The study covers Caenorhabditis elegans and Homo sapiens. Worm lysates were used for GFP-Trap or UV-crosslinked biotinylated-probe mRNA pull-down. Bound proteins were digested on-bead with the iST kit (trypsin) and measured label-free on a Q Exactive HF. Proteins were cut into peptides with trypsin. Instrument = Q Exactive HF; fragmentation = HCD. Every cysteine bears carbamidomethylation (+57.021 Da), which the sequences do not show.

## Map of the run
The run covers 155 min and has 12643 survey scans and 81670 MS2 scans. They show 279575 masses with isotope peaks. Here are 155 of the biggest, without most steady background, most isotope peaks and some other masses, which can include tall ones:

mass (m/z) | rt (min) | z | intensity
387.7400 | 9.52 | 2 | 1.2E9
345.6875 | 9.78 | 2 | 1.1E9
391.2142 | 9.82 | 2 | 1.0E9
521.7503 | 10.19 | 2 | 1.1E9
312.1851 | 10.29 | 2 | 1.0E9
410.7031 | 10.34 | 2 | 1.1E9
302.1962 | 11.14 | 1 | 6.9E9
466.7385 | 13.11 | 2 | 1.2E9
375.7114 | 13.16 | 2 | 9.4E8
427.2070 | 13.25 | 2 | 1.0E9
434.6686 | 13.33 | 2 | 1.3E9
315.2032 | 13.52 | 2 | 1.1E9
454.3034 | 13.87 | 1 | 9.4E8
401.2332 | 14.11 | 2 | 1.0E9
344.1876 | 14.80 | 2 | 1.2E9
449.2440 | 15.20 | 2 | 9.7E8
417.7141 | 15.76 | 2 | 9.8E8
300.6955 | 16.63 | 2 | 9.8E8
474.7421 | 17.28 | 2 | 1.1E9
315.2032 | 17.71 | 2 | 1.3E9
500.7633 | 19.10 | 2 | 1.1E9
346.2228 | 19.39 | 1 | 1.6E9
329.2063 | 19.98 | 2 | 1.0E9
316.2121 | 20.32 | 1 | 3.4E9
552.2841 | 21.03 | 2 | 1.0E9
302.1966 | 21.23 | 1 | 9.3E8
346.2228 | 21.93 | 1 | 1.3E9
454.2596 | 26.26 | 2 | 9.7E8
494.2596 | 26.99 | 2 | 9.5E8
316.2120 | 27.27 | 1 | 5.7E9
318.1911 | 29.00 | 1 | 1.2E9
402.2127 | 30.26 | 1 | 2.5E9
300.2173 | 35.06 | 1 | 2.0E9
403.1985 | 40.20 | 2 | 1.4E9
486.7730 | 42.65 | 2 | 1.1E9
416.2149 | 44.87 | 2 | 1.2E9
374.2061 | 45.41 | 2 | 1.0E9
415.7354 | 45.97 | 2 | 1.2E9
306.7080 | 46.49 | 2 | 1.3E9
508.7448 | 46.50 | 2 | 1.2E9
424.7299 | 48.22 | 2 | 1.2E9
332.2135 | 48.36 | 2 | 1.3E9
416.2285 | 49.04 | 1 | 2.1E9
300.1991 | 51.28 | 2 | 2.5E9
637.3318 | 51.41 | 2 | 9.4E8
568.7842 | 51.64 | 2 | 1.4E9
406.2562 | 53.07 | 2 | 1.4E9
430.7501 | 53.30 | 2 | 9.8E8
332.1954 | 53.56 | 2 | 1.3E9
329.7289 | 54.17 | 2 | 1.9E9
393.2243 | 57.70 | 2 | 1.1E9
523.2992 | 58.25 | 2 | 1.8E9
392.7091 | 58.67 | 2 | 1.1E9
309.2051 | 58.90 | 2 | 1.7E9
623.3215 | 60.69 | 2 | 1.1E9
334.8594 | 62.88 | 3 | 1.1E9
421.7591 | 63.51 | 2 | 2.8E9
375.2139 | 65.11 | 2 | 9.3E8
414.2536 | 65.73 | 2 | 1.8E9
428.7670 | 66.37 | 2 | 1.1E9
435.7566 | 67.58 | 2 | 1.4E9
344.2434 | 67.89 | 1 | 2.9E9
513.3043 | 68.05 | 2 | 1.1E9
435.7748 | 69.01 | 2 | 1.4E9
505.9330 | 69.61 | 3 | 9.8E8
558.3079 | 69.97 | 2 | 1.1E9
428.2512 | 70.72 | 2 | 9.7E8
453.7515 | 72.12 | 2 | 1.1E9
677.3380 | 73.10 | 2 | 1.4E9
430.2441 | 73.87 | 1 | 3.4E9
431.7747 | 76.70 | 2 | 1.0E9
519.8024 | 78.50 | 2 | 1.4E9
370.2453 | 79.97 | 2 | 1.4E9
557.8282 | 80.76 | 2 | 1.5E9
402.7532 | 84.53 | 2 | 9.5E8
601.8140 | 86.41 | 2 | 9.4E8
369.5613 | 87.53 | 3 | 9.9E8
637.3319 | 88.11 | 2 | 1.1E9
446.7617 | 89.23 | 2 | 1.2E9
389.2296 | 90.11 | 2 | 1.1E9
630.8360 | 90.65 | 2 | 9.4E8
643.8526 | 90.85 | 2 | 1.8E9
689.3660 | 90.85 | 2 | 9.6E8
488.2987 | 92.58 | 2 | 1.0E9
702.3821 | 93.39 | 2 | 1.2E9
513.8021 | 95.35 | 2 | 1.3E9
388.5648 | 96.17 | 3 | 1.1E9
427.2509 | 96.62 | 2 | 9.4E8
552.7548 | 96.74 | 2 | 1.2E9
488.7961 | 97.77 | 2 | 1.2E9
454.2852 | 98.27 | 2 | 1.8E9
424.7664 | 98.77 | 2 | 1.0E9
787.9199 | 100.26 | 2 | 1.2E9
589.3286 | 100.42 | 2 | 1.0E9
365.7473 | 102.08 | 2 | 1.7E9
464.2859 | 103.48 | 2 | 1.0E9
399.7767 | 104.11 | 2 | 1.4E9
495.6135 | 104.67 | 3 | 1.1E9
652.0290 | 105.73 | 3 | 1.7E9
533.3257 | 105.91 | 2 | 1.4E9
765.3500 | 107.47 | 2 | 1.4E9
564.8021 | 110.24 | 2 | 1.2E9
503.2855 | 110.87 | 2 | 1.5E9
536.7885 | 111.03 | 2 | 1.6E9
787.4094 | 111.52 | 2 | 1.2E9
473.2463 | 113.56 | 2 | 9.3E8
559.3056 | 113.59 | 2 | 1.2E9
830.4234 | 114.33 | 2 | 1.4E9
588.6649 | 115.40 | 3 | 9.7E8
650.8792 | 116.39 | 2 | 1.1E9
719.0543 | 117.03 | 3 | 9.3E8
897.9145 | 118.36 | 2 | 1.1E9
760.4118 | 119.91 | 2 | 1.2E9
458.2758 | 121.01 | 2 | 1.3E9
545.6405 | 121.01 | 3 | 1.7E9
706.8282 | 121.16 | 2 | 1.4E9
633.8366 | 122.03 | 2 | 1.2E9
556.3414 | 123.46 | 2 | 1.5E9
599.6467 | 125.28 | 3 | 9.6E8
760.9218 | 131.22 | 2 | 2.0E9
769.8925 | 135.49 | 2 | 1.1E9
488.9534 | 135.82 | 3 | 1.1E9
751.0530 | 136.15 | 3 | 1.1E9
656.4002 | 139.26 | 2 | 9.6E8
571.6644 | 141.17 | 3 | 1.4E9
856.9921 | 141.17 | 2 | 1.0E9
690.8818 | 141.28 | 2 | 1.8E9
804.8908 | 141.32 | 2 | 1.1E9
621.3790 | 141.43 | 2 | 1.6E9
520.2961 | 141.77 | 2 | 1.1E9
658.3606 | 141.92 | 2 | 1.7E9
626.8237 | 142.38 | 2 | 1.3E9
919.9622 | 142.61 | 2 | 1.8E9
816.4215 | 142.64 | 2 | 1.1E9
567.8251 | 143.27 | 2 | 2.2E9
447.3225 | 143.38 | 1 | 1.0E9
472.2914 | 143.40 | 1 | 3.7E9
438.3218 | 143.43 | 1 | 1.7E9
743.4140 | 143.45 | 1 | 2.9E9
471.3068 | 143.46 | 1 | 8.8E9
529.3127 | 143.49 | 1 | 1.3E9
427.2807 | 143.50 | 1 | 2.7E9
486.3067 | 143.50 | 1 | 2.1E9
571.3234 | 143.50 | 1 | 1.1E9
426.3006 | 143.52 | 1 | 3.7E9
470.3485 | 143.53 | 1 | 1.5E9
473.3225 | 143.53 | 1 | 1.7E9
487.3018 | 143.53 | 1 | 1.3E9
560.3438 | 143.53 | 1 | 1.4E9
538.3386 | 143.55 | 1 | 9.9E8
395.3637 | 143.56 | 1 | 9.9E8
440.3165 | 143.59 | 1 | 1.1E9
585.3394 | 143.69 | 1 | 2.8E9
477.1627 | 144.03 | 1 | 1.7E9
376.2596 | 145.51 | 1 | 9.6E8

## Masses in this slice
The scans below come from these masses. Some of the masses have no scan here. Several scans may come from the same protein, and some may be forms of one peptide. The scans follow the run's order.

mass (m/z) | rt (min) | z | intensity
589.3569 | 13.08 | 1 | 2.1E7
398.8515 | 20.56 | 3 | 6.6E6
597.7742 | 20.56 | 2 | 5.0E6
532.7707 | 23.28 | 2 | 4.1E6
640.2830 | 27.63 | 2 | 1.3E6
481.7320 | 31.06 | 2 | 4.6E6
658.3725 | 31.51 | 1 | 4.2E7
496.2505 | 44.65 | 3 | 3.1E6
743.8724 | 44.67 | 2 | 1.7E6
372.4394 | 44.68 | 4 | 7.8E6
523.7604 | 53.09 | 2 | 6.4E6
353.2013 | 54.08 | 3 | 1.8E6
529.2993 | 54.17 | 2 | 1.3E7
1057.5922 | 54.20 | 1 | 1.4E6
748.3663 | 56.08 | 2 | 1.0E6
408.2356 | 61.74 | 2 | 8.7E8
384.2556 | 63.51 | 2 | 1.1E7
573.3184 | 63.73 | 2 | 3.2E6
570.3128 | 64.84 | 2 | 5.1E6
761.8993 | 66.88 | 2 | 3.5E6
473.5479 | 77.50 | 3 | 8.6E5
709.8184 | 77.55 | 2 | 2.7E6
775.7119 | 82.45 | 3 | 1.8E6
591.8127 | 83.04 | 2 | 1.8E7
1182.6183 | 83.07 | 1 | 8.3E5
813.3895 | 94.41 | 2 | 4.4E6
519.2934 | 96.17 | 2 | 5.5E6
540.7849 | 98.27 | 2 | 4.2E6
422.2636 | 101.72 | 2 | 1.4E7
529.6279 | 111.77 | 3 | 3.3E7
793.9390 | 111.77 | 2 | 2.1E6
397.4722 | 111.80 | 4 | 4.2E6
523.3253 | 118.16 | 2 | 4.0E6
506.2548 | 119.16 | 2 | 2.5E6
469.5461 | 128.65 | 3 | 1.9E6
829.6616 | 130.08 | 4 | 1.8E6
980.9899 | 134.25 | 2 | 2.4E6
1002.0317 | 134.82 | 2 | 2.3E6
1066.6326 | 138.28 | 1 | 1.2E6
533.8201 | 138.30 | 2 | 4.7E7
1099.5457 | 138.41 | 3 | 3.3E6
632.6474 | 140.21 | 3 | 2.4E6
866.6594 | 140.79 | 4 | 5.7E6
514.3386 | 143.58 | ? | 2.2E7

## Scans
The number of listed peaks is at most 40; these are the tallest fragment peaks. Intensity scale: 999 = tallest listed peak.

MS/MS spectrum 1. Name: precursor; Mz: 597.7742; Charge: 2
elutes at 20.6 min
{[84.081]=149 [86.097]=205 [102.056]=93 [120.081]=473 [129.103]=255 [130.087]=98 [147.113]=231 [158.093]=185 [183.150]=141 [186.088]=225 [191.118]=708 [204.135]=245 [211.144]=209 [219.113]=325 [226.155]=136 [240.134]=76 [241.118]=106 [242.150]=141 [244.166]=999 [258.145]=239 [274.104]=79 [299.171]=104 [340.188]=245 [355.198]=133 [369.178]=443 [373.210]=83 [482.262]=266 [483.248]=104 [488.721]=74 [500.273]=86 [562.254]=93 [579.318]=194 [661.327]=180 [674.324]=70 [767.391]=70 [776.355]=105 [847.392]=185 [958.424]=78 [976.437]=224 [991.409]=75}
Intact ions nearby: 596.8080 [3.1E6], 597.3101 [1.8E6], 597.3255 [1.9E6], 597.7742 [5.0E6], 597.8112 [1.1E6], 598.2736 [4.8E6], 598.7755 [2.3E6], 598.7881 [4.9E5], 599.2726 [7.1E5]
Matches:
1) AFEADARDDGK 99%
Matched peaks: immonium K-NH3 (84.081), immonium E (102.056), immonium F (120.081), y1-H2O (129.103), y1-NH3 (130.087), y1 (147.113), a2 (191.118), y2 (204.135), b2 (219.113), y9++ (488.721), y10++ (562.254), y6 (661.327), y7 (776.355), y8 (847.392), y9-H2O (958.424), y9 (976.437), b9 (991.409)

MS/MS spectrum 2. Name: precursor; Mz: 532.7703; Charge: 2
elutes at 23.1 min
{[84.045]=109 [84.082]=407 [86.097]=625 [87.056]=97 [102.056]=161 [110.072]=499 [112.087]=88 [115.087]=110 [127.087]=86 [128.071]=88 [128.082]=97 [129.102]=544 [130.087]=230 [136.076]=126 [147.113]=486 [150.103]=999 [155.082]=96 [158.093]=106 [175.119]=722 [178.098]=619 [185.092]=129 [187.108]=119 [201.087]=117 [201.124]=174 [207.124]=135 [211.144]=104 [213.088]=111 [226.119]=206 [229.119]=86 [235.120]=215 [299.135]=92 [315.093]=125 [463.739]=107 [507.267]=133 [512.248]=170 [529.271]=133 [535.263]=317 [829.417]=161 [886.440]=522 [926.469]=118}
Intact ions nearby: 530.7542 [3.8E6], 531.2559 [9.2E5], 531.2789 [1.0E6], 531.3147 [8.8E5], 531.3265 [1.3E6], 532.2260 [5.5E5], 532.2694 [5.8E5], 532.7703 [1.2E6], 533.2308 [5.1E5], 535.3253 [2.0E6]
Matches: no reliable match

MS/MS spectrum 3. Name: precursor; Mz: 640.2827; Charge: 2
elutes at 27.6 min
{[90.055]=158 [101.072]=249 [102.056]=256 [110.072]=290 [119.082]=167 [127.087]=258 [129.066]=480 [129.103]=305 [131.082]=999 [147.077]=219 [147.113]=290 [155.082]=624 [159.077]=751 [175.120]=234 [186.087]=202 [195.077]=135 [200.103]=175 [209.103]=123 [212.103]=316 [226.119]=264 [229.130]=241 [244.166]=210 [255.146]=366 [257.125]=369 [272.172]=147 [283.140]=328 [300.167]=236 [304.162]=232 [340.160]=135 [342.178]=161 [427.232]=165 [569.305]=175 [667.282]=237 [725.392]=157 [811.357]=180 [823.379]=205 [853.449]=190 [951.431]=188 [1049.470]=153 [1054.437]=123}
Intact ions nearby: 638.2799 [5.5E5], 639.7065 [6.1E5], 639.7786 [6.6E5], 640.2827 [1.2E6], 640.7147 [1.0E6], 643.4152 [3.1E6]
Matches:
1) GPADQGATYDER 90%
Matched peaks: immonium Q (101.072), immonium E (102.056), a2 (127.087), b2 (155.082), y1 (175.120), b3 (226.119), y2 (304.162), y7 (811.357), y9 (1054.437)

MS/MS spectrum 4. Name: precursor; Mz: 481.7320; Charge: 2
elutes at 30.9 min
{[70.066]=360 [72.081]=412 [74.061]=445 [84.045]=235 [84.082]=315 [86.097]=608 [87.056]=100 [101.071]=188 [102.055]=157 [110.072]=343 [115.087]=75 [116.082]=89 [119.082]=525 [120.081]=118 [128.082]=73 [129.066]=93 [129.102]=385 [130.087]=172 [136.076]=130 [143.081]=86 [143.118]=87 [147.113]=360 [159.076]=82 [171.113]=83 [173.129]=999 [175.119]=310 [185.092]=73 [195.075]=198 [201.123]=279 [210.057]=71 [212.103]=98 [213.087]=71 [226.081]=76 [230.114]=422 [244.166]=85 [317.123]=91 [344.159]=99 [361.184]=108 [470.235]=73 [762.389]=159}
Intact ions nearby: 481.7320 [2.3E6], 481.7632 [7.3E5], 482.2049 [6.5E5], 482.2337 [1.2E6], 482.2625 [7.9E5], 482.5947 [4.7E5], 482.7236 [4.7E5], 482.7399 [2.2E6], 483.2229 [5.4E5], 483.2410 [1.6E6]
Matches: unknown

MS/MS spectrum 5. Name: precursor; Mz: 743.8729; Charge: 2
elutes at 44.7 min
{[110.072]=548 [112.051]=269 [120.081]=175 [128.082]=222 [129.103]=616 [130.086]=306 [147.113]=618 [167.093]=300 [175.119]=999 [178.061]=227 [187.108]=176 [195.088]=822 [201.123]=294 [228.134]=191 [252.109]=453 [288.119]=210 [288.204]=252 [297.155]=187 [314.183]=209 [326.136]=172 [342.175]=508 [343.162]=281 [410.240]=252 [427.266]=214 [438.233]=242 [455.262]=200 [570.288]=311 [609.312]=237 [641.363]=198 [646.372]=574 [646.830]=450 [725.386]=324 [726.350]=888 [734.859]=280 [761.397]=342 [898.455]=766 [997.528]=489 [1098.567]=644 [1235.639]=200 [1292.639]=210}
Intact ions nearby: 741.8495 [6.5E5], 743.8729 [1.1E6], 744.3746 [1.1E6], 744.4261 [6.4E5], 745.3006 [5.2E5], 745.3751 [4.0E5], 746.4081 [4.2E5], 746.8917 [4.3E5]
Matches:
1) GHGHTVHDMINLR 99%
Matched peaks: immonium H (110.072), a2 (167.093), y1 (175.119), b2 (195.088), int(TV) (201.123), int(IN) (228.134), b3 (252.109), y2 (288.204), y10-H2O++ (609.312), y5 (646.372), y11++ (646.830), b7 (726.350), prec-H2O++ (734.859), y6 (761.397), y7 (898.455), y8 (997.528), y9 (1098.567), y10 (1235.639), y11 (1292.639)

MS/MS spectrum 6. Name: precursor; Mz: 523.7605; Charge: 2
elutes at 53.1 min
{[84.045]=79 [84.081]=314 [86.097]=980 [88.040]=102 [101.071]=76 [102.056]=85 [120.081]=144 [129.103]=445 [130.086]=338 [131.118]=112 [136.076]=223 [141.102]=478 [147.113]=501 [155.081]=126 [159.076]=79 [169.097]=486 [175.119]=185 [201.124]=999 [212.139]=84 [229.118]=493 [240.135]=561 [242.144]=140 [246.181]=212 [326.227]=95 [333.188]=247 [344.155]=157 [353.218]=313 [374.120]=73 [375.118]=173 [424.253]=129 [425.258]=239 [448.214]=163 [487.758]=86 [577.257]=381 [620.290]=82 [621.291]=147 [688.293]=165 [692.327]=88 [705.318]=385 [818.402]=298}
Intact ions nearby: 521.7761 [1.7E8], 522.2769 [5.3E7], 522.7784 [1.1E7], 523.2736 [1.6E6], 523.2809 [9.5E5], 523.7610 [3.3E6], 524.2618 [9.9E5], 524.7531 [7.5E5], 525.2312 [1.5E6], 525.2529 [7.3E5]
Matches:
1) DLLQEDASR 99%
Matched peaks: immonium E-H2O (84.045), immonium L/I (86.097), a1 (88.040), immonium Q (101.071), immonium E (102.056), int(AS) (159.076), y1 (175.119), a2 (201.124), b2 (229.118), y3 (333.188), y6-H2O++ (344.155), y4 (448.214), y5 (577.257), y6-NH3 (688.293), y6 (705.318), y7 (818.402)

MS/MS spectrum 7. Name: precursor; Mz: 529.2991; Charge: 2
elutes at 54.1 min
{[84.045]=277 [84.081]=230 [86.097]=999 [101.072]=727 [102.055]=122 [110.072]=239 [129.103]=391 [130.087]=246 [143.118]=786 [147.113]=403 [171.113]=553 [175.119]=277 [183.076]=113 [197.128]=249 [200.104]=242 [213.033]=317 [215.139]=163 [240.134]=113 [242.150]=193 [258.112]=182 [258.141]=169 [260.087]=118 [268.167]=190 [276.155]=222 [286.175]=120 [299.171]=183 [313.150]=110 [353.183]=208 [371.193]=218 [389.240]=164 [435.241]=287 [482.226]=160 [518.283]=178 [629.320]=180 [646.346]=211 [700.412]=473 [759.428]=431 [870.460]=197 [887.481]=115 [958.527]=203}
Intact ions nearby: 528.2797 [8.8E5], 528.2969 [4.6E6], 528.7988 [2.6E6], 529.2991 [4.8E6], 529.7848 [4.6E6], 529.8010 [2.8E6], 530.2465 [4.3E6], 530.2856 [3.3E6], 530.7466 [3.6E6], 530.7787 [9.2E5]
Matches:
1) VAQLQEIEK 99%
Matched peaks: immonium E-H2O (84.045), immonium K-NH3 (84.081), immonium L/I (86.097), immonium Q (101.072), immonium E (102.055), y1-H2O (129.103), y1-NH3 (130.087), a2 (143.118), y1 (147.113), b2 (171.113), int(AQ) (200.104), int(QL) (242.150), y2-H2O (258.141), y2 (276.155), b3 (299.171), int(LQE-H2O) (353.183), int(LQE) (371.193), y3 (389.240), y7-H2O++ (435.241), y4 (518.283), y5-NH3 (629.320), y5 (646.346), y6 (759.428), y7-NH3 (870.460), y7 (887.481), y8 (958.527)

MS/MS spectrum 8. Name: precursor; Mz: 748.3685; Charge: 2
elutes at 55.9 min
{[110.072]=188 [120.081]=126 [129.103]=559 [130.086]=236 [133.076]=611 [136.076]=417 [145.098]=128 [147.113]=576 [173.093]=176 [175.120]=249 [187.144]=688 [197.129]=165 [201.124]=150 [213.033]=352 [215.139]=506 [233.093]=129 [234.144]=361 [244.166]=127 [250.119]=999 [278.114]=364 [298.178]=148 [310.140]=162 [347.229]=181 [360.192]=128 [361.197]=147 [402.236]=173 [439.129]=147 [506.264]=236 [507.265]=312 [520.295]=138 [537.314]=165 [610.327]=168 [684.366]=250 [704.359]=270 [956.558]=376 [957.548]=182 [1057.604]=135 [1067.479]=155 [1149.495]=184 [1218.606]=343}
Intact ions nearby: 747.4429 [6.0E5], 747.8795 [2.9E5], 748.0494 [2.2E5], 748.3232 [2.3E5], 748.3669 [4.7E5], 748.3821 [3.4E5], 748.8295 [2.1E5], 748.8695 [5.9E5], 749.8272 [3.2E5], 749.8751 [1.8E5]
Matches:
1) N(deam)YCTPQRVELSK 70%
Matched peaks: y1-H2O (129.103), y1-NH3 (130.086), immonium Y (136.076), y1 (147.113), y2 (234.144), y3 (347.229), b3 (439.129), y9-H2O++ (520.295), y8 (956.558), y9 (1057.604), b9 (1149.495)

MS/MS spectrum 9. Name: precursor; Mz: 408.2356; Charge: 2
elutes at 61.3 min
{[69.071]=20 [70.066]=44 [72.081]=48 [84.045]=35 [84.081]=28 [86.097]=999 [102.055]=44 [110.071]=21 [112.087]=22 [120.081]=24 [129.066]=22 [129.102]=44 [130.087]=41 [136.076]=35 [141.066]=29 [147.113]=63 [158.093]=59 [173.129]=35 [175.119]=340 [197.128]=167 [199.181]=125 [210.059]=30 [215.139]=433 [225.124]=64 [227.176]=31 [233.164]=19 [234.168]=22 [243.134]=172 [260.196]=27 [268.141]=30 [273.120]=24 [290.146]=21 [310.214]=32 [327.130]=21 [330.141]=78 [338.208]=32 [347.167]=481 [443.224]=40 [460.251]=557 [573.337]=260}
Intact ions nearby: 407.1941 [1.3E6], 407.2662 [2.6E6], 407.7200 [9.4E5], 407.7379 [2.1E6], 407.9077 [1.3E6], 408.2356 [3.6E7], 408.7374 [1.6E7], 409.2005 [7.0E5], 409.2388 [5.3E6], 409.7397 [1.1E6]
Matches: none found

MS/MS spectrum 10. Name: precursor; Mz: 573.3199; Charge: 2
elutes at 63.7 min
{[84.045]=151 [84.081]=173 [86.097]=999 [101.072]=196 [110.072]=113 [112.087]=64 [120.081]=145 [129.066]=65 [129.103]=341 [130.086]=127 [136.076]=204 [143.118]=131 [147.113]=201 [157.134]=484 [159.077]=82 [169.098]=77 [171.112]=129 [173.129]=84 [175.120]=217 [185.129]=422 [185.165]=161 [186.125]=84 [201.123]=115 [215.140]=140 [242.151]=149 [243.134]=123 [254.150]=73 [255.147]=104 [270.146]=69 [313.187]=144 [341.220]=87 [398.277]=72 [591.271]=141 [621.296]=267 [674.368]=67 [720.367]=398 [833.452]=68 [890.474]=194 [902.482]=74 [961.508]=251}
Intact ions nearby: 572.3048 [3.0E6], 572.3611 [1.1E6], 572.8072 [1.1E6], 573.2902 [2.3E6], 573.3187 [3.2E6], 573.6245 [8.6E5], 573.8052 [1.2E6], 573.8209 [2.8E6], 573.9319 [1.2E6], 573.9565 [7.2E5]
Matches:
1) ALAGIVNTSSGR 99%
Matched peaks: immonium L/I (86.097), int(AG-CO) (101.072), immonium R-NH3 (112.087), int(AG) (129.066), int(GI-CO) (143.118), a2 (157.134), int(GI) (171.112), y1 (175.120), b2 (185.129), int(LAG) (242.151), b4 (313.187), int(AGIV) (341.220), y6 (621.296), y7 (720.367), y8 (833.452), y9 (890.474), y10 (961.508)

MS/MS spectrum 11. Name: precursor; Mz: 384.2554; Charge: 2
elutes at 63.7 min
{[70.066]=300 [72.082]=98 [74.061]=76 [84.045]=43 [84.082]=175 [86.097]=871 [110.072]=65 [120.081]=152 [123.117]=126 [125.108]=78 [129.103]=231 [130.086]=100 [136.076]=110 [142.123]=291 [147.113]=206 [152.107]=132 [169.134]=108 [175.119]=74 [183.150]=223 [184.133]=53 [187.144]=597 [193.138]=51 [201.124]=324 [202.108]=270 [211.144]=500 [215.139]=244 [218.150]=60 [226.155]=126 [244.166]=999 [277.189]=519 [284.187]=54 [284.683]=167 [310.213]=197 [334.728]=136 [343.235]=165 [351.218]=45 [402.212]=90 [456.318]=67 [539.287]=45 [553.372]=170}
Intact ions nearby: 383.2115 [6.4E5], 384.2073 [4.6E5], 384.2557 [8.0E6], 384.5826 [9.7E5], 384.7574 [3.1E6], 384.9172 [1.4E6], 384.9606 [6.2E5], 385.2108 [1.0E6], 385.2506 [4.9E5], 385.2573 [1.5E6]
Matches:
1) LTPLVPK 98%
Matched peaks: immonium P (70.066), immonium V (72.082), immonium T (74.061), immonium K-NH3 (84.082), immonium L/I (86.097), y1-H2O (129.103), y1-NH3 (130.086), y1 (147.113), int(PL-CO) (183.150), a2 (187.144), int(PL) (211.144), b2 (215.139), y2-H2O (226.155), y2 (244.166), y5++ (277.189), int(PLV) (310.213), y3 (343.235), y4 (456.318), y5 (553.372)

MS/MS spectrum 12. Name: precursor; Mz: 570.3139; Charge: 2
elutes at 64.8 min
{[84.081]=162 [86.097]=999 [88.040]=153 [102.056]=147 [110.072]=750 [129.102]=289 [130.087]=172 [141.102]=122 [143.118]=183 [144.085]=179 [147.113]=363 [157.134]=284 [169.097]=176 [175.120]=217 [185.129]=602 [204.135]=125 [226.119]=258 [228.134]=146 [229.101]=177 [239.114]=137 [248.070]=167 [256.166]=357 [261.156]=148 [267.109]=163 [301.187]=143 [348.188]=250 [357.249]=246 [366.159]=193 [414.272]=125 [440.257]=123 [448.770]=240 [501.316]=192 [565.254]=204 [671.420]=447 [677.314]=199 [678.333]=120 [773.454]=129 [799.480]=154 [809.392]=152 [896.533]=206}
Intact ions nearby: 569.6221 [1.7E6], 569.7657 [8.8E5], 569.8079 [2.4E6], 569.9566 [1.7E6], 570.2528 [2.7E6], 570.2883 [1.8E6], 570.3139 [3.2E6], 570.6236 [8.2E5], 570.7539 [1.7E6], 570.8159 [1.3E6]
Matches:
1) ENPQGIVLNR 99%
Matched peaks: immonium L/I (86.097), a1 (102.056), y1 (175.120), y8-NH3++ (440.257), y8++ (448.770), y4 (501.316), y6 (671.420), y7 (799.480), y8 (896.533)

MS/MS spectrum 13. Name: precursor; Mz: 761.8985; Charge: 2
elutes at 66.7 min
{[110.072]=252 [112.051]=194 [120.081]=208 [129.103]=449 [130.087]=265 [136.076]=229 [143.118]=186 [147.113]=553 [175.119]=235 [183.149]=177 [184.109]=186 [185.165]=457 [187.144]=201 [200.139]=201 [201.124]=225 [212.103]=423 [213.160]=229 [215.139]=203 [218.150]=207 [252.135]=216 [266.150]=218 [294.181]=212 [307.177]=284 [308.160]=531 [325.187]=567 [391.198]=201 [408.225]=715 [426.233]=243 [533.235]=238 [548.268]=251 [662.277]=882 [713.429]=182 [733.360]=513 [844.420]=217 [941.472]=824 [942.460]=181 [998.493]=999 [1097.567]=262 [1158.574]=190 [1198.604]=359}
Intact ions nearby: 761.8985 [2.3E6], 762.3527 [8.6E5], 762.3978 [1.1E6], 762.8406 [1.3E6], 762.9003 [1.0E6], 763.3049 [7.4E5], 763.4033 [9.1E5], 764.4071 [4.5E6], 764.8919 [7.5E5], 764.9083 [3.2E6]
Matches:
1) NPLTVGPPAQTNDAK 99%
Matched peaks: y1-H2O (129.103), y1-NH3 (130.087), y1 (147.113), a2 (184.109), int(LT-CO) (187.144), y2-H2O (200.139), y2-NH3 (201.124), b2 (212.103), int(LT) (215.139), y2 (218.150), int(GPP) (252.135), int(PPA) (266.150), b3-H2O (307.177), b3-NH3 (308.160), b3 (325.187), b4-H2O (408.225), b4 (426.233), y5 (548.268), y8 (844.420), y9 (941.472), y10 (998.493), y11 (1097.567), y12 (1198.604)

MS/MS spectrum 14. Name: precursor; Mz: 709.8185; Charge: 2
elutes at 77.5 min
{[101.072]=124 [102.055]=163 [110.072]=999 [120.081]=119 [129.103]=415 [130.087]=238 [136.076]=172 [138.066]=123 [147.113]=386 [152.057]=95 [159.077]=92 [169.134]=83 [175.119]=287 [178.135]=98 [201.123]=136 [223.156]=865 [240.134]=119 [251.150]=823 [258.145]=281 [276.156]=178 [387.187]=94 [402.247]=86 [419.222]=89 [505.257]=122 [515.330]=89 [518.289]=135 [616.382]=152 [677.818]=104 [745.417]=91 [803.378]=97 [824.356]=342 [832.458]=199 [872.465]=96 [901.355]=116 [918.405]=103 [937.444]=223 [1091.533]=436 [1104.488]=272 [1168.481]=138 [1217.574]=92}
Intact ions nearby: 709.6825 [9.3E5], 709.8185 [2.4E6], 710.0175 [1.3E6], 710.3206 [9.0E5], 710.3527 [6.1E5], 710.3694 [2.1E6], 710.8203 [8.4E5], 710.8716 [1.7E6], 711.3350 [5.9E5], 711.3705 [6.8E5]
Matches:
1) HLWDM(ox)SDLEEK 90%
Matched peaks: immonium E (102.055), immonium H (110.072), y1-H2O (129.103), y1-NH3 (130.087), y1 (147.113), a2 (223.156), b2 (251.150), y2-H2O (258.145), y2 (276.156), y3-H2O (387.187), b3-H2O (419.222), y4 (518.289), prec-CH4SO++ (677.818), y7-CH4SO (803.378), b7 (901.355), y8-CH4SO (918.405), y9-CH4SO (1104.488), y9 (1168.481), y10-CH4SO (1217.574)

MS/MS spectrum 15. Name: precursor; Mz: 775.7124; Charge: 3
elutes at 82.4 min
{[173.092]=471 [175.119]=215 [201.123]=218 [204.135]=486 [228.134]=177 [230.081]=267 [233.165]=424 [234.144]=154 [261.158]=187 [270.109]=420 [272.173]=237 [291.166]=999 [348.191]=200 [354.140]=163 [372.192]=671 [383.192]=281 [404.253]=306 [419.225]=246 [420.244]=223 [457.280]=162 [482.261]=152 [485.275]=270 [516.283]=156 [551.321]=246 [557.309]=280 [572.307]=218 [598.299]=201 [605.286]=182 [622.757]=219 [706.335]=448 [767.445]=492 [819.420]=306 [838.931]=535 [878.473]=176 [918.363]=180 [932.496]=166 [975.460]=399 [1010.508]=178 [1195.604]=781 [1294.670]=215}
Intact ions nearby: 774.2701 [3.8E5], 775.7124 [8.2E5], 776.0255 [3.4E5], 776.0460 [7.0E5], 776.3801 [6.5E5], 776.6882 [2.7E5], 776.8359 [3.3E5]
Matches:
1) TAAGM(ox)SNPGDLVGGADQPIHSVSK 90%
Matched peaks: b2 (173.092), y2 (234.144), int(PGD) (270.109), int(PGDL) (383.192), y4 (420.244), int(PGDLV) (482.261), y5 (557.309), y12++ (598.299), y7 (767.445), y17++ (838.931), y8-NH3 (878.473), b10 (918.363), y9 (1010.508), y12 (1195.604), y13 (1294.670)

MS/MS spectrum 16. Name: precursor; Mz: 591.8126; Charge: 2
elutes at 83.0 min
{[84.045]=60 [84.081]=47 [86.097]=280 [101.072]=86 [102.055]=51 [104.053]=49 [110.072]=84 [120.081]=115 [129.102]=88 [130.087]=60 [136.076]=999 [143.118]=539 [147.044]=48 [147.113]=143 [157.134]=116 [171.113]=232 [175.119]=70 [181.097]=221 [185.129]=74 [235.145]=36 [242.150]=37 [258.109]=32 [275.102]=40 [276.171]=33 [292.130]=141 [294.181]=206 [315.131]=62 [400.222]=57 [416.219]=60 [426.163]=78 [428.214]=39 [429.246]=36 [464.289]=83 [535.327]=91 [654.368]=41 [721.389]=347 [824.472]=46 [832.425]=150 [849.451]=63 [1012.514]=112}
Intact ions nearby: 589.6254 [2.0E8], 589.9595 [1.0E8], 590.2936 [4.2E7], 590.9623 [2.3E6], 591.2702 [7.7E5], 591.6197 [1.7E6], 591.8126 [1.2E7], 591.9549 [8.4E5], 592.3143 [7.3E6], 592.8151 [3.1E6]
Matches:
1) AVYQGEAGIFK 99%
Matched peaks: immonium E-H2O (84.045), immonium K-NH3 (84.081), immonium L/I (86.097), immonium Q (101.072), immonium E (102.055), immonium F (120.081), y1-H2O (129.102), y1-NH3 (130.087), immonium Y (136.076), a2 (143.118), y1 (147.113), b2 (171.113), int(AGI) (242.150), int(GEA) (258.109), y2-H2O (276.171), int(YQ) (292.130), y2 (294.181), int(QGE) (315.131), y8-H2O++ (416.219), y4 (464.289), y5 (535.327), y7 (721.389), y8-NH3 (832.425), y8 (849.451), y9 (1012.514)

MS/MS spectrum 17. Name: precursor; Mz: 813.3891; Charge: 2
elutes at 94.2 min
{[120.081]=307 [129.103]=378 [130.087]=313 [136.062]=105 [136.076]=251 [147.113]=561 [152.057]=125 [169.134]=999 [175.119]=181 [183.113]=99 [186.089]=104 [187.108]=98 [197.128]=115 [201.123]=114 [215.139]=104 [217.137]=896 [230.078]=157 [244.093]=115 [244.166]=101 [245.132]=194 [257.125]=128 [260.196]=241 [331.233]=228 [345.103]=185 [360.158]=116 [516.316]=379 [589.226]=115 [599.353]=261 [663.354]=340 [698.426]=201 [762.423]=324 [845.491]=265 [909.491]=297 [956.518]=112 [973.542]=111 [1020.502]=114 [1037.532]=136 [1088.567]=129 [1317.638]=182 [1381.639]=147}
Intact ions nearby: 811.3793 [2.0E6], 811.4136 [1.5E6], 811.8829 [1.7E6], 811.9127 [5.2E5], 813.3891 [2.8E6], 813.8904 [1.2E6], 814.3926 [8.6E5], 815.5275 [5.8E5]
Matches:
1) LMDNDQFVM(ox)GQALK 99%
Matched peaks: immonium F (120.081), y1-H2O (129.103), y1-NH3 (130.087), y1 (147.113), int(GQ) (186.089), a2 (217.137), int(DN) (230.078), int(DQ) (244.093), b2 (245.132), int(GQA) (257.125), y2 (260.196), y3 (331.233), int(DND) (345.103), b3 (360.158), y5 (516.316), b5 (589.226), y6-CH4SO (599.353), y6 (663.354), y7 (762.423), y8-CH4SO (845.491), y8 (909.491), y9-CH4SO (973.542), y9-NH3 (1020.502), y9 (1037.532), y10-CH4SO (1088.567), y12-CH4SO (1317.638), y12 (1381.639)

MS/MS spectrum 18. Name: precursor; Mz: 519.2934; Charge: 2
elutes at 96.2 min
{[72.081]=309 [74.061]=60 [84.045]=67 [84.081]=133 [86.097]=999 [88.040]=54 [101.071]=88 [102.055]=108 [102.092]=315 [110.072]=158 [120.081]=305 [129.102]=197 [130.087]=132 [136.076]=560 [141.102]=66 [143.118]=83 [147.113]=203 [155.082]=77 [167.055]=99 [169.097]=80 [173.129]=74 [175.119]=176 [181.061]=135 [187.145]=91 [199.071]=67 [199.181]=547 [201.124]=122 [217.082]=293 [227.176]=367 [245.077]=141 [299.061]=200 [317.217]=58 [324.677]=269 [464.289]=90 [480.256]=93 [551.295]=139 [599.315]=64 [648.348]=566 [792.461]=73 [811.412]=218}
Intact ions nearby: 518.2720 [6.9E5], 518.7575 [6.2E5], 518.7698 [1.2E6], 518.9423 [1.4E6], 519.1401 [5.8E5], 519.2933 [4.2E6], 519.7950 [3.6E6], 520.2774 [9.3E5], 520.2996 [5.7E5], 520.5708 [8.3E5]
Matches:
1) ILYPATFGR 99%
Matched peaks: immonium T (74.061), immonium L/I (86.097), immonium F (120.081), immonium Y (136.076), int(PA-CO) (141.102), int(PA) (169.097), y1 (175.119), a2 (199.181), b2 (227.176), y6++ (324.677), y4 (480.256), y5 (551.295), y6 (648.348), y7 (811.412)

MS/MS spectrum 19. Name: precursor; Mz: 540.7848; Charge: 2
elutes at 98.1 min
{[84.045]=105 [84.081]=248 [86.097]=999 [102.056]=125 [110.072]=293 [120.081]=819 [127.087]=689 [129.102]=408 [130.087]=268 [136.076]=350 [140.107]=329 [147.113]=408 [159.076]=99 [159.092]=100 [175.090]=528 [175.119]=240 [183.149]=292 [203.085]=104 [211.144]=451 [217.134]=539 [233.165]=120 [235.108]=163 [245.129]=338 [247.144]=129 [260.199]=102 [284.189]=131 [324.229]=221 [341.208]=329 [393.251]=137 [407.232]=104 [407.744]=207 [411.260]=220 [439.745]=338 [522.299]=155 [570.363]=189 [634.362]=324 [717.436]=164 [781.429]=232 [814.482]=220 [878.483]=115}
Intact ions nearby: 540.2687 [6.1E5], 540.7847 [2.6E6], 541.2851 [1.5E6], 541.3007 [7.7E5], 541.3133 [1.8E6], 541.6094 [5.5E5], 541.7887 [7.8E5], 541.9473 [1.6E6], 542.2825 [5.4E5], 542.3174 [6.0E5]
Matches:
1) AMPFVQM(ox)IK 99%
Matched peaks: immonium Q-NH3 (84.045), immonium K-NH3 (84.081), immonium L/I (86.097), immonium F (120.081), y1-H2O (129.102), y1-NH3 (130.087), y1 (147.113), a2 (175.090), b2 (203.085), y2 (260.199), y3 (407.232), y7-CH4SO++ (407.744), y7++ (439.745), y5-CH4SO (570.363), y5 (634.362), y6-CH4SO (717.436), y6 (781.429), y7-CH4SO (814.482), y7 (878.483)

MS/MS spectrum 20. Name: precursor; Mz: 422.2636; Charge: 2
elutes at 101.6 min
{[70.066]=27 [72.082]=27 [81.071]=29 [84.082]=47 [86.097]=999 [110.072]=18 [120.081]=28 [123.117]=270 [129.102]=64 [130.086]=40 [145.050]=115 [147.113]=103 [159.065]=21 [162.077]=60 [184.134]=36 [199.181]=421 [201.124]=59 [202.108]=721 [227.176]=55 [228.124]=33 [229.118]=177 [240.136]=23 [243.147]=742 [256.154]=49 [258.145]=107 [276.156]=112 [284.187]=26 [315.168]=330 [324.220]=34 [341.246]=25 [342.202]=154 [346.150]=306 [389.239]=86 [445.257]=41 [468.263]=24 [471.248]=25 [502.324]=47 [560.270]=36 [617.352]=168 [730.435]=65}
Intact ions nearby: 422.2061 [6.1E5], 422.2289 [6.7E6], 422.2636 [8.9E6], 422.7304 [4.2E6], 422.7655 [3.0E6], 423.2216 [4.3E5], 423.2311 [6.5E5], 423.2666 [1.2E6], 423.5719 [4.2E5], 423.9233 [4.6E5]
Matches:
1) ILDILEK 75%
2) LIDLLEK 20%
Matched peaks (first sequence): immonium K-NH3 (84.082), immonium L/I (86.097), y1-H2O (129.102), y1-NH3 (130.086), y1 (147.113), a2 (199.181), int(LD-CO) (201.124), b2 (227.176), int(LD) (229.118), y2-H2O (258.145), y2 (276.156), b3 (342.202), y3 (389.239), int(DILE) (471.248), y4 (502.324), y5 (617.352), y6 (730.435)

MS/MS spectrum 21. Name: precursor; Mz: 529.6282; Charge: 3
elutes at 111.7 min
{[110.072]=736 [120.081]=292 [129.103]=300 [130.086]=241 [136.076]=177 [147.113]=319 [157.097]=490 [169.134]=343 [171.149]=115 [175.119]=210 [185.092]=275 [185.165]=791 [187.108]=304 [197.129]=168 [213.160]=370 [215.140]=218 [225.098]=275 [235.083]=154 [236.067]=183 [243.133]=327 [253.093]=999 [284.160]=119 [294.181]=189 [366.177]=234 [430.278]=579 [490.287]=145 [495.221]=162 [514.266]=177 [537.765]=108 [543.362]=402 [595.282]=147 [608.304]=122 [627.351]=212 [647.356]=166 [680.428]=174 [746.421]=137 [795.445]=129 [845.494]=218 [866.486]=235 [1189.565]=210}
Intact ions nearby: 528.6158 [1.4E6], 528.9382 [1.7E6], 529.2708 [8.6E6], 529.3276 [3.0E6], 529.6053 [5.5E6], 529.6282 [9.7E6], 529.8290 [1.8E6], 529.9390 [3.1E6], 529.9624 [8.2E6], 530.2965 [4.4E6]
Matches:
1) DHIELLADHLGVVR 99%
Matched peaks: immonium H (110.072), int(GV-CO) (129.103), int(GV) (157.097), y1 (175.119), int(IE-CO) (215.140), a2 (225.098), b2-H2O (235.083), int(IE) (243.133), b2 (253.093), b3 (366.177), y4 (430.278), y9++ (490.287), b4 (495.221), y5 (543.362), b5 (608.304), y6 (680.428), y7 (795.445), y8 (866.486)

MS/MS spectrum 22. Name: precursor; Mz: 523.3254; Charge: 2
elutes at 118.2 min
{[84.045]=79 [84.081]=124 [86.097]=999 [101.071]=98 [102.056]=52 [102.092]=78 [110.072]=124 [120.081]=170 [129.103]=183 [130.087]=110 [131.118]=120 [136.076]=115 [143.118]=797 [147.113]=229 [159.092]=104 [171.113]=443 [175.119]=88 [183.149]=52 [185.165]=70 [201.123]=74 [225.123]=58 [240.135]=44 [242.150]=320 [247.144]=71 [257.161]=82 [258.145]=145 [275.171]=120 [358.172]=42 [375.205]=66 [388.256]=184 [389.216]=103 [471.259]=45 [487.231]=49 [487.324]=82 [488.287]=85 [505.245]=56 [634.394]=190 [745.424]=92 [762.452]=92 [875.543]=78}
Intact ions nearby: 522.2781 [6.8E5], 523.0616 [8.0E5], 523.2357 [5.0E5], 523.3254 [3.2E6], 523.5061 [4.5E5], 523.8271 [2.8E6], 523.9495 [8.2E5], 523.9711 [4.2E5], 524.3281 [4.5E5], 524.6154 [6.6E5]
Matches:
1) AVLQFVLQK 99%
Matched peaks: immonium Q-NH3 (84.045), immonium K-NH3 (84.081), immonium L/I (86.097), immonium Q (101.071), immonium F (120.081), y1-H2O (129.103), y1-NH3 (130.087), a2 (143.118), y1 (147.113), b2 (171.113), int(LQ) (242.150), int(FV) (247.144), y2-H2O (257.161), y2-NH3 (258.145), y2 (275.171), int(QFV) (375.205), y3 (388.256), int(LQF) (389.216), y4 (487.324), int(VLQF) (488.287), y5 (634.394), y6-NH3 (745.424), y6 (762.452), y7 (875.543)

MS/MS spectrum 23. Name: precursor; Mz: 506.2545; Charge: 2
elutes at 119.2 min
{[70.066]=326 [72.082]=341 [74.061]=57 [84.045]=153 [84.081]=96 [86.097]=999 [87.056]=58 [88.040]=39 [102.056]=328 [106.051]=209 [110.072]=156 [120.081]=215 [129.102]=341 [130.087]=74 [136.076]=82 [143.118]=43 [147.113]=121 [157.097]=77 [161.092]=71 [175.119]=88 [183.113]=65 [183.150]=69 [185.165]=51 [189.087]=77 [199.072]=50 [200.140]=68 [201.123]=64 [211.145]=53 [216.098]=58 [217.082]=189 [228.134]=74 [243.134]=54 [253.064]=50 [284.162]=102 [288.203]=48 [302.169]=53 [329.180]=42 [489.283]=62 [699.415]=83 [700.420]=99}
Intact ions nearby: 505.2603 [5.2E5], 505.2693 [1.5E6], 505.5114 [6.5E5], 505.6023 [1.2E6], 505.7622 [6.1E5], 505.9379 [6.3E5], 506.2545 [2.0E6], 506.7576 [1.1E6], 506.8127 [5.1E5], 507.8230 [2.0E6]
Matches: no confident match

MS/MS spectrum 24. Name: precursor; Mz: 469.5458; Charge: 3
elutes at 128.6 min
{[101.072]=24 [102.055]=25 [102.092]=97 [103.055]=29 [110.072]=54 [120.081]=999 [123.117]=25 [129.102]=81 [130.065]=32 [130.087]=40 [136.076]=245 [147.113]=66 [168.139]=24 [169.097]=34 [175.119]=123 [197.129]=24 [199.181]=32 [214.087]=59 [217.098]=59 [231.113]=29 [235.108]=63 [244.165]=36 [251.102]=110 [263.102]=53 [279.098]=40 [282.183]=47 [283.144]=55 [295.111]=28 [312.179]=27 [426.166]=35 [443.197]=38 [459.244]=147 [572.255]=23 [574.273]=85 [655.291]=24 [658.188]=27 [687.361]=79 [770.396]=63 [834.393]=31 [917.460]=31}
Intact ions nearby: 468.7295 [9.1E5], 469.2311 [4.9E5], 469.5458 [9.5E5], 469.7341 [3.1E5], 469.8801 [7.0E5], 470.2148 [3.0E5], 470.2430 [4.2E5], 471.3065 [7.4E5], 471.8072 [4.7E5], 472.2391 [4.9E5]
Matches:
1) FDYFM(ox)IDFHR 99%
Matched peaks: immonium H (110.072), immonium F (120.081), immonium Y (136.076), y1 (175.119), a2 (235.108), int(DY-CO) (251.102), b2 (263.102), int(DY) (279.098), int(FM(ox)) (295.111), y2 (312.179), b3 (426.166), y3 (459.244), y4 (574.273), y5 (687.361), y6-CH4SO (770.396), y6 (834.393), y7-CH4SO (917.460)

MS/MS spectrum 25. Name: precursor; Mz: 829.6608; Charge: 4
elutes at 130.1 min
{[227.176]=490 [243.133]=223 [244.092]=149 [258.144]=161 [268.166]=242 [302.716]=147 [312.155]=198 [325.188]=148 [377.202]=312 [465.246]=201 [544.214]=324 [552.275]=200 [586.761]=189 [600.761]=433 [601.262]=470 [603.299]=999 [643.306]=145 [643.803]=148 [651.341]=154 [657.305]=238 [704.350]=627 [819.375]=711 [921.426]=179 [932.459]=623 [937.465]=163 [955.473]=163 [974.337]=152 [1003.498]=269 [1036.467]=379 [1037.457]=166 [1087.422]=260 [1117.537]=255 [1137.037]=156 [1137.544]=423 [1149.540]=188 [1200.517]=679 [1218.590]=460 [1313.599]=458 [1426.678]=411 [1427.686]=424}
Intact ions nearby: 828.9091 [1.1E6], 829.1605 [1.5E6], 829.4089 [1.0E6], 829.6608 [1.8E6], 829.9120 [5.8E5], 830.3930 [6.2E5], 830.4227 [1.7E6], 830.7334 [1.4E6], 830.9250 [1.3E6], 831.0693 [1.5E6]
Matches:
1) IIEGAM(ox)SHNCAIIPIGGGTSVTNALDTPETEK with an M+3 precursor 85%
2) IIEGAMSH(ox)NCAIIPIGGGTSVTNALDTPETEK with an M+3 precursor 5%
Matched peaks (first sequence): b2 (227.176), int(IE) (243.133), y2-H2O (258.144), int(PIG) (268.166), int(PIGG) (325.188), y3 (377.202), b11++ (600.761), b11++ isotope (601.262), y5 (603.299), b12++ (657.305), y6 (704.350), y7 (819.375), y8 (932.459), y9 (1003.498), y10 (1117.537), b11 (1200.517), y11 (1218.590), b12 (1313.599), b13 (1426.678), b13 isotope (1427.686)

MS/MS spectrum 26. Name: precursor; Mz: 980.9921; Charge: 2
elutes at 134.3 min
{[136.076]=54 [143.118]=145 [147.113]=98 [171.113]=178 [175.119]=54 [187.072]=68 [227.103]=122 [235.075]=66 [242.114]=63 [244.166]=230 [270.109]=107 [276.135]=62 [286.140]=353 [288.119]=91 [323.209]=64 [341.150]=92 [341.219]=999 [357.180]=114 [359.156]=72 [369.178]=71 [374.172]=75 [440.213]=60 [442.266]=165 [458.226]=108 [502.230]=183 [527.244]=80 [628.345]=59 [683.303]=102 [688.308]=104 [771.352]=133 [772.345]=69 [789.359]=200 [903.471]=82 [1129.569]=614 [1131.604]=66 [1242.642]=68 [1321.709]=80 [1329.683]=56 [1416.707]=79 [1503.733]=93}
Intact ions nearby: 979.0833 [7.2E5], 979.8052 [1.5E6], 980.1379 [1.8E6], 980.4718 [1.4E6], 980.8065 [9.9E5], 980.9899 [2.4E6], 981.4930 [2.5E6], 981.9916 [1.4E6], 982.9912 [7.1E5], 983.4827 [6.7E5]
Matches:
1) AVDATSSSIPEFQWTPPK 99%
Matched peaks: a2 (143.118), y1 (147.113), b2 (171.113), int(DA) (187.072), int(PE) (227.103), y2 (244.166), int(DAT-H2O) (270.109), int(FQ) (276.135), b3 (286.140), int(DAT) (288.119), y3-H2O (323.209), y3 (341.219), b4 (357.180), int(PEF) (374.172), b5-H2O (440.213), y4 (442.266), b5 (458.226), int(PEFQ) (502.230), b6-H2O (527.244), y5 (628.345), int(PEFQW) (688.308), int(PEFQWT) (789.359), y7 (903.471), y9 (1129.569), y10 (1242.642), y11 (1329.683), y12 (1416.707), y13 (1503.733)

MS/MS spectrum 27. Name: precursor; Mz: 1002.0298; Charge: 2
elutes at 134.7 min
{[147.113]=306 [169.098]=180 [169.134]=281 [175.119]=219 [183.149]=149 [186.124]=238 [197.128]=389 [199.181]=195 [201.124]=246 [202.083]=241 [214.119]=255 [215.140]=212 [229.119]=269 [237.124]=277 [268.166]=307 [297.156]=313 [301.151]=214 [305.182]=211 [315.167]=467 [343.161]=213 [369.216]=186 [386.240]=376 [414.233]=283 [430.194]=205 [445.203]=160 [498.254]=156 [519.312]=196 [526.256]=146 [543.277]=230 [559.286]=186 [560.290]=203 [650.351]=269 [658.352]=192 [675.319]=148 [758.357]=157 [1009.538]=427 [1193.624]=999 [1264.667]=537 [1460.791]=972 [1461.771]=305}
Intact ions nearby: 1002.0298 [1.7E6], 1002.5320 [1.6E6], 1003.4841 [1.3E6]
Matches:
1) LSNVEPVAPSPYVMTITGK 99%
Matched peaks: y1 (147.113), int(AP) (169.098), int(PV-CO) (169.134), y2-H2O (186.124), int(PV) (197.128), b2 (201.124), int(SN) (202.083), int(NV) (214.119), int(TI) (215.140), int(VE) (229.119), int(PVA) (268.166), b3-H2O (297.156), int(SNV) (301.151), y3 (305.182), b3 (315.167), int(NVE) (343.161), a4 (386.240), b4 (414.233), int(SNVE) (430.194), y5 (519.312), b5-NH3 (526.256), b5 (543.277), y6 (650.351), int(PSPYVM) (675.319), y9 (1009.538), y11 (1193.624), y12 (1264.667), y14 (1460.791)

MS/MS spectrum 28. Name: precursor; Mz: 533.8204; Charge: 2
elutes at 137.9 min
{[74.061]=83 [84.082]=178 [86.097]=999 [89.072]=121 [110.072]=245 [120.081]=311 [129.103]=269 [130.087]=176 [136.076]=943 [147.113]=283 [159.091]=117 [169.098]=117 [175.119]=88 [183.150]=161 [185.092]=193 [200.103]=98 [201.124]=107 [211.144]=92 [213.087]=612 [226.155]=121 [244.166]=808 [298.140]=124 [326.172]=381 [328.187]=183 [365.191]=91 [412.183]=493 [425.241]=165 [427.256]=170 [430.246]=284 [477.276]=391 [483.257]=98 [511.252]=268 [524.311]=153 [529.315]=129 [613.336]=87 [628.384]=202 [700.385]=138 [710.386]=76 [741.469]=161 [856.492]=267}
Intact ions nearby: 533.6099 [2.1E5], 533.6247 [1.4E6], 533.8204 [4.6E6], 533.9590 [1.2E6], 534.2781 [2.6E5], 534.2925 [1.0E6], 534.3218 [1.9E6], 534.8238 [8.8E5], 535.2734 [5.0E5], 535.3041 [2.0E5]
Matches:
1) LPDIVVWPK 99%
Matched peaks: immonium K-NH3 (84.082), immonium L/I (86.097), y1-H2O (129.103), y1-NH3 (130.087), y1 (147.113), immonium W (159.091), a2 (183.150), int(PD-CO) (185.092), b2 (211.144), int(PD) (213.087), y2-H2O (226.155), y2 (244.166), b3 (326.172), int(DIV) (328.187), int(PDIV) (425.241), int(DIVV) (427.256), y3 (430.246), y8++ (477.276), int(PDIVV) (524.311), y4 (529.315), y5 (628.384), int(PDIVVW) (710.386), y6 (741.469), y7 (856.492)

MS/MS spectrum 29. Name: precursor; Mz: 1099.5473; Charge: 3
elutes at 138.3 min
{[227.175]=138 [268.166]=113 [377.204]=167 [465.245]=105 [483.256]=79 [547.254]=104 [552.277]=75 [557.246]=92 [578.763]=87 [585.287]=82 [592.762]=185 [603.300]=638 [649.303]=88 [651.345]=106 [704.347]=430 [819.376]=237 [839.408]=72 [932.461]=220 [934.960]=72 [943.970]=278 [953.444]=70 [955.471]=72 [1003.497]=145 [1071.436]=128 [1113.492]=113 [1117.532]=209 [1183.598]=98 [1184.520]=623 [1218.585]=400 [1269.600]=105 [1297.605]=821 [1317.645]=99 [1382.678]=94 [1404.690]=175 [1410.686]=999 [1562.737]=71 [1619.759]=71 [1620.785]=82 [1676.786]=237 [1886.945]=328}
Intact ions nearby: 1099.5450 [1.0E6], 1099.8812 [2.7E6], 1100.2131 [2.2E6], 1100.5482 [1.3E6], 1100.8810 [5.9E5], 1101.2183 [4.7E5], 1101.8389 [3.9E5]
Matches:
1) IIEGAMSHNCAIIPIGGGTSVTNALDTPETEK 99%
Matched peaks: b2 (227.175), int(PIG) (268.166), y3 (377.204), int(PIGGGT) (483.256), b10++ (557.246), y5-H2O (585.287), b11++ (592.762), y5 (603.300), b12++ (649.303), y6 (704.347), y7 (819.376), b8 (839.408), y8 (932.461), y19-H2O++ (934.960), y19++ (943.970), b9 (953.444), y9 (1003.497), b10 (1113.492), y10 (1117.532), b11 (1184.520), y11 (1218.585), a12 (1269.600), b12 (1297.605), y12 (1317.645), y13 (1404.690), b13 (1410.686), y15 (1562.737), y16 (1619.759), y17 (1676.786), y19 (1886.945)

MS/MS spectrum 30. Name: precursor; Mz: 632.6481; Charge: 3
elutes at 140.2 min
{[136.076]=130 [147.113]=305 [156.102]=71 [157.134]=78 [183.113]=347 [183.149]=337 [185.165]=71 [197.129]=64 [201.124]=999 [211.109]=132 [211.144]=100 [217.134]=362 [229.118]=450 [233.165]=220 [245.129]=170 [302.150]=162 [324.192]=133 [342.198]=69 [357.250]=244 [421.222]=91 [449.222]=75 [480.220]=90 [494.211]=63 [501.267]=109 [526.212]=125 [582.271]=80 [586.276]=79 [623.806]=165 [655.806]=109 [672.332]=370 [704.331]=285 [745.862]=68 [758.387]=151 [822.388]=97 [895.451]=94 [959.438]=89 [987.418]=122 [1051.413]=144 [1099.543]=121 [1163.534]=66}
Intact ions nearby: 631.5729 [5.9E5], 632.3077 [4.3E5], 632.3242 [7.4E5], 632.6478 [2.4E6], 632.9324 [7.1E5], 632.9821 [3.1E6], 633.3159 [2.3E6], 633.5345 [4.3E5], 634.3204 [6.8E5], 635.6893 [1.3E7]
Matches:
1) EVLFPFGFHCTGM(ox)PIK 99%
Matched peaks: y1 (147.113), int(PI-CO) (183.149), a2 (201.124), b2-H2O (211.109), int(PI) (211.144), int(FP-CO) (217.134), b2 (229.118), int(FP) (245.129), int(PFG) (302.150), b3-H2O (324.192), b3 (342.198), y3 (357.250), int(FPFG) (449.222), y8++ (480.220), y10++ (582.271), int(PFGFH) (586.276), y11-CH4SO++ (623.806), y11++ (655.806), y12-CH4SO++ (672.332), y12++ (704.331), y7-CH4SO (758.387), y7 (822.388), y8-CH4SO (895.451), y8 (959.438), y10-CH4SO (1099.543), y10 (1163.534)

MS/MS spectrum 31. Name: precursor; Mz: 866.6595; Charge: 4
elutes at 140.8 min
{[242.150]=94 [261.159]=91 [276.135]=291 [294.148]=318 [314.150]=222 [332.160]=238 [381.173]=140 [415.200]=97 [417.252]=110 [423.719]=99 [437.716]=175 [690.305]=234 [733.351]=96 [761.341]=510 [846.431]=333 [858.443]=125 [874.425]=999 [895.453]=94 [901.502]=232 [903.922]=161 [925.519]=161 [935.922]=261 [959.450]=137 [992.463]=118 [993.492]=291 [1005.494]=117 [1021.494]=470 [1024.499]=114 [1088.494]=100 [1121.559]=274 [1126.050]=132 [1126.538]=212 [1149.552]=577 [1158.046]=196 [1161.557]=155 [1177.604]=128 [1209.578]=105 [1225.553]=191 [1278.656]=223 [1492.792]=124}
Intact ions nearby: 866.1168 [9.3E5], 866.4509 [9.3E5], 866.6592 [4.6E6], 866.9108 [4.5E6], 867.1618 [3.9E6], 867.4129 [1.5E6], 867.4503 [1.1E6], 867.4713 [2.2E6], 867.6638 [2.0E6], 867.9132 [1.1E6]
Matches:
1) FRCPEALFQPSFLGMESAGIHETSYNSIM(ox)K 90%
Matched peaks: int(AGI) (242.150), int(LF) (261.159), int(FQ) (276.135), y2 (294.148), int(PSF-H2O) (314.150), int(PSF) (332.160), b6++ (381.173), b7++ (437.716), b5 (690.305), a6 (733.351), b6 (761.341), a7 (846.431), b7 (874.425), y8-CH4SO (895.453), y17-CH4SO++ (903.922), y17++ (935.922), y8 (959.450), y18++ (992.463), b8 (1021.494), y9-CH4SO (1024.499), y9 (1088.494), a9 (1121.559), b9 (1149.552), y21++ (1158.046), y10-CH4SO (1161.557), y10 (1225.553)

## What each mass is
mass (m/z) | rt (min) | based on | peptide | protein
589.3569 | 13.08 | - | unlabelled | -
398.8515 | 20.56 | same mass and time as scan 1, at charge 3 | AFEADARDDGK | lars-1
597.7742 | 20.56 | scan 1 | AFEADARDDGK | lars-1
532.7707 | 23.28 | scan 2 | unlabelled | -
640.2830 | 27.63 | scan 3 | GPADQGATYDER | mrpl-2
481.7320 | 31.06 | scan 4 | unlabelled | -
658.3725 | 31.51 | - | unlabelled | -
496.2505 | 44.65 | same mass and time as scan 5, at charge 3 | GHGHTVHDMINLR | ads-1
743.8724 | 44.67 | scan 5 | GHGHTVHDMINLR | ads-1
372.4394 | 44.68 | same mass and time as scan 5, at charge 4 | GHGHTVHDMINLR | ads-1
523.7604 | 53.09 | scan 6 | DLLQEDASR | egc-2
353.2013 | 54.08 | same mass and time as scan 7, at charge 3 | VAQLQEIEK | lars-1
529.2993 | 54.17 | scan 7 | VAQLQEIEK | lars-1
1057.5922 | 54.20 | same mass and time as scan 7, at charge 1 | VAQLQEIEK | lars-1
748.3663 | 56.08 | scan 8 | N(deam)YCTPQRVELSK (uncertain) | ndua-1, if the peptide is right
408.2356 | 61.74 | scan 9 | unlabelled | -
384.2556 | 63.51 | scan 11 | LTPLVPK | C11D2.7
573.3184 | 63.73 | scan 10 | ALAGIVNTSSGR | B0250.5
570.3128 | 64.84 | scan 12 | ENPQGIVLNR | nol-6
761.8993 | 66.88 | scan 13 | NPLTVGPPAQTNDAK | nol-6
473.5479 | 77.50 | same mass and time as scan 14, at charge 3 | HLWDM(ox)SDLEEK | mrpl-2
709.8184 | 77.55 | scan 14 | HLWDM(ox)SDLEEK | mrpl-2
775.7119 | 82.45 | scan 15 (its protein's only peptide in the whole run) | TAAGM(ox)SNPGDLVGGADQPIHSVSK | ergo-1 (rests on one peptide)
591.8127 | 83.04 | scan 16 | AVYQGEAGIFK | B0250.5
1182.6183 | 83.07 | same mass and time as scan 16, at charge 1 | AVYQGEAGIFK | B0250.5
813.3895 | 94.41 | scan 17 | LMDNDQFVM(ox)GQALK | ads-1
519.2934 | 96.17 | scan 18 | ILYPATFGR | prdx-6
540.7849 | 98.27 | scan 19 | AMPFVQM(ox)IK | lars-1
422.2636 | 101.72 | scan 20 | ILDILEK (I or L uncertain) | lars-1 (or a close relative)
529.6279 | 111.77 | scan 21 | DHIELLADHLGVVR | C11D2.7
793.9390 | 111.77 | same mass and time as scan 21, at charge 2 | DHIELLADHLGVVR | C11D2.7
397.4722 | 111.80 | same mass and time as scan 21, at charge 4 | DHIELLADHLGVVR | C11D2.7
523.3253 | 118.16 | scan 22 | AVLQFVLQK | nol-6
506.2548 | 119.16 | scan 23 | unlabelled | -
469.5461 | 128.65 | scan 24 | FDYFM(ox)IDFHR | mrpl-2
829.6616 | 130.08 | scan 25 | IIEGAM(ox)SHNCAIIPIGGGTSVTNALDTPETEK with an M+3 precursor (site uncertain) | ads-1
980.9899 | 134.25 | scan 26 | AVDATSSSIPEFQWTPPK | nol-6
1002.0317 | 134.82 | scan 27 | LSNVEPVAPSPYVMTITGK | egc-2
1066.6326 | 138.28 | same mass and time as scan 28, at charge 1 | LPDIVVWPK | ads-1
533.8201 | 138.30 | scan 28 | LPDIVVWPK | ads-1
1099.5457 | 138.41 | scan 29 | IIEGAMSHNCAIIPIGGGTSVTNALDTPETEK | ads-1
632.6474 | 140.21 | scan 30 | EVLFPFGFHCTGM(ox)PIK | lars-1
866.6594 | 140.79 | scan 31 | FRCPEALFQPSFLGMESAGIHETSYNSIM(ox)K | act-4 (or a close relative)
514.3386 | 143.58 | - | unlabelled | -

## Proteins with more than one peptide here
- Scans 1, 7, 19, 20 and 30: 5 peptides of Leucine--tRNA ligase (lars-1, Q09996). These scans cover residues 11-19, 30-40, 80-95, 955-961 and 993-1001 of its 1186 residues. 1 of the peptides could also come from a close relative.
- Scans 3, 14 and 24: 3 peptides of Large ribosomal subunit protein uL2 C-terminal domain-containing protein (mrpl-2, O45110). These scans cover residues 38-48, 84-93 and 95-106 of its 321 residues.
- Scans 5, 17, 25, 28 and 29: 4 peptides of Alkyldihydroxyacetonephosphate synthase (ads-1, O45218). These scans cover residues 115-127, 134-142, 150-181 and 349-362 of its 597 residues.
- Scans 6 and 27: 2 peptides of CCHC-type domain-containing protein (egc-2, Q18244). These scans cover residues 208-216 and 288-306 of its 386 residues.
- Scans 10 and 16: 2 peptides of Probable 3-hydroxyisobutyrate dehydrogenase, mitochondrial (B0250.5, Q9XTI0). These scans cover residues 73-83 and 202-213 of its 299 residues.
- Scans 11 and 21: 2 peptides of PUA domain-containing protein (C11D2.7, Q8MXH7). These scans cover residues 57-70 and 124-130 of its 185 residues.
- Scans 12, 13, 22 and 26: 4 peptides of Nucleolar protein 6 (nol-6, Q95XY4). These scans cover residues 76-93, 465-479, 516-524 and 866-875 of its 1035 residues.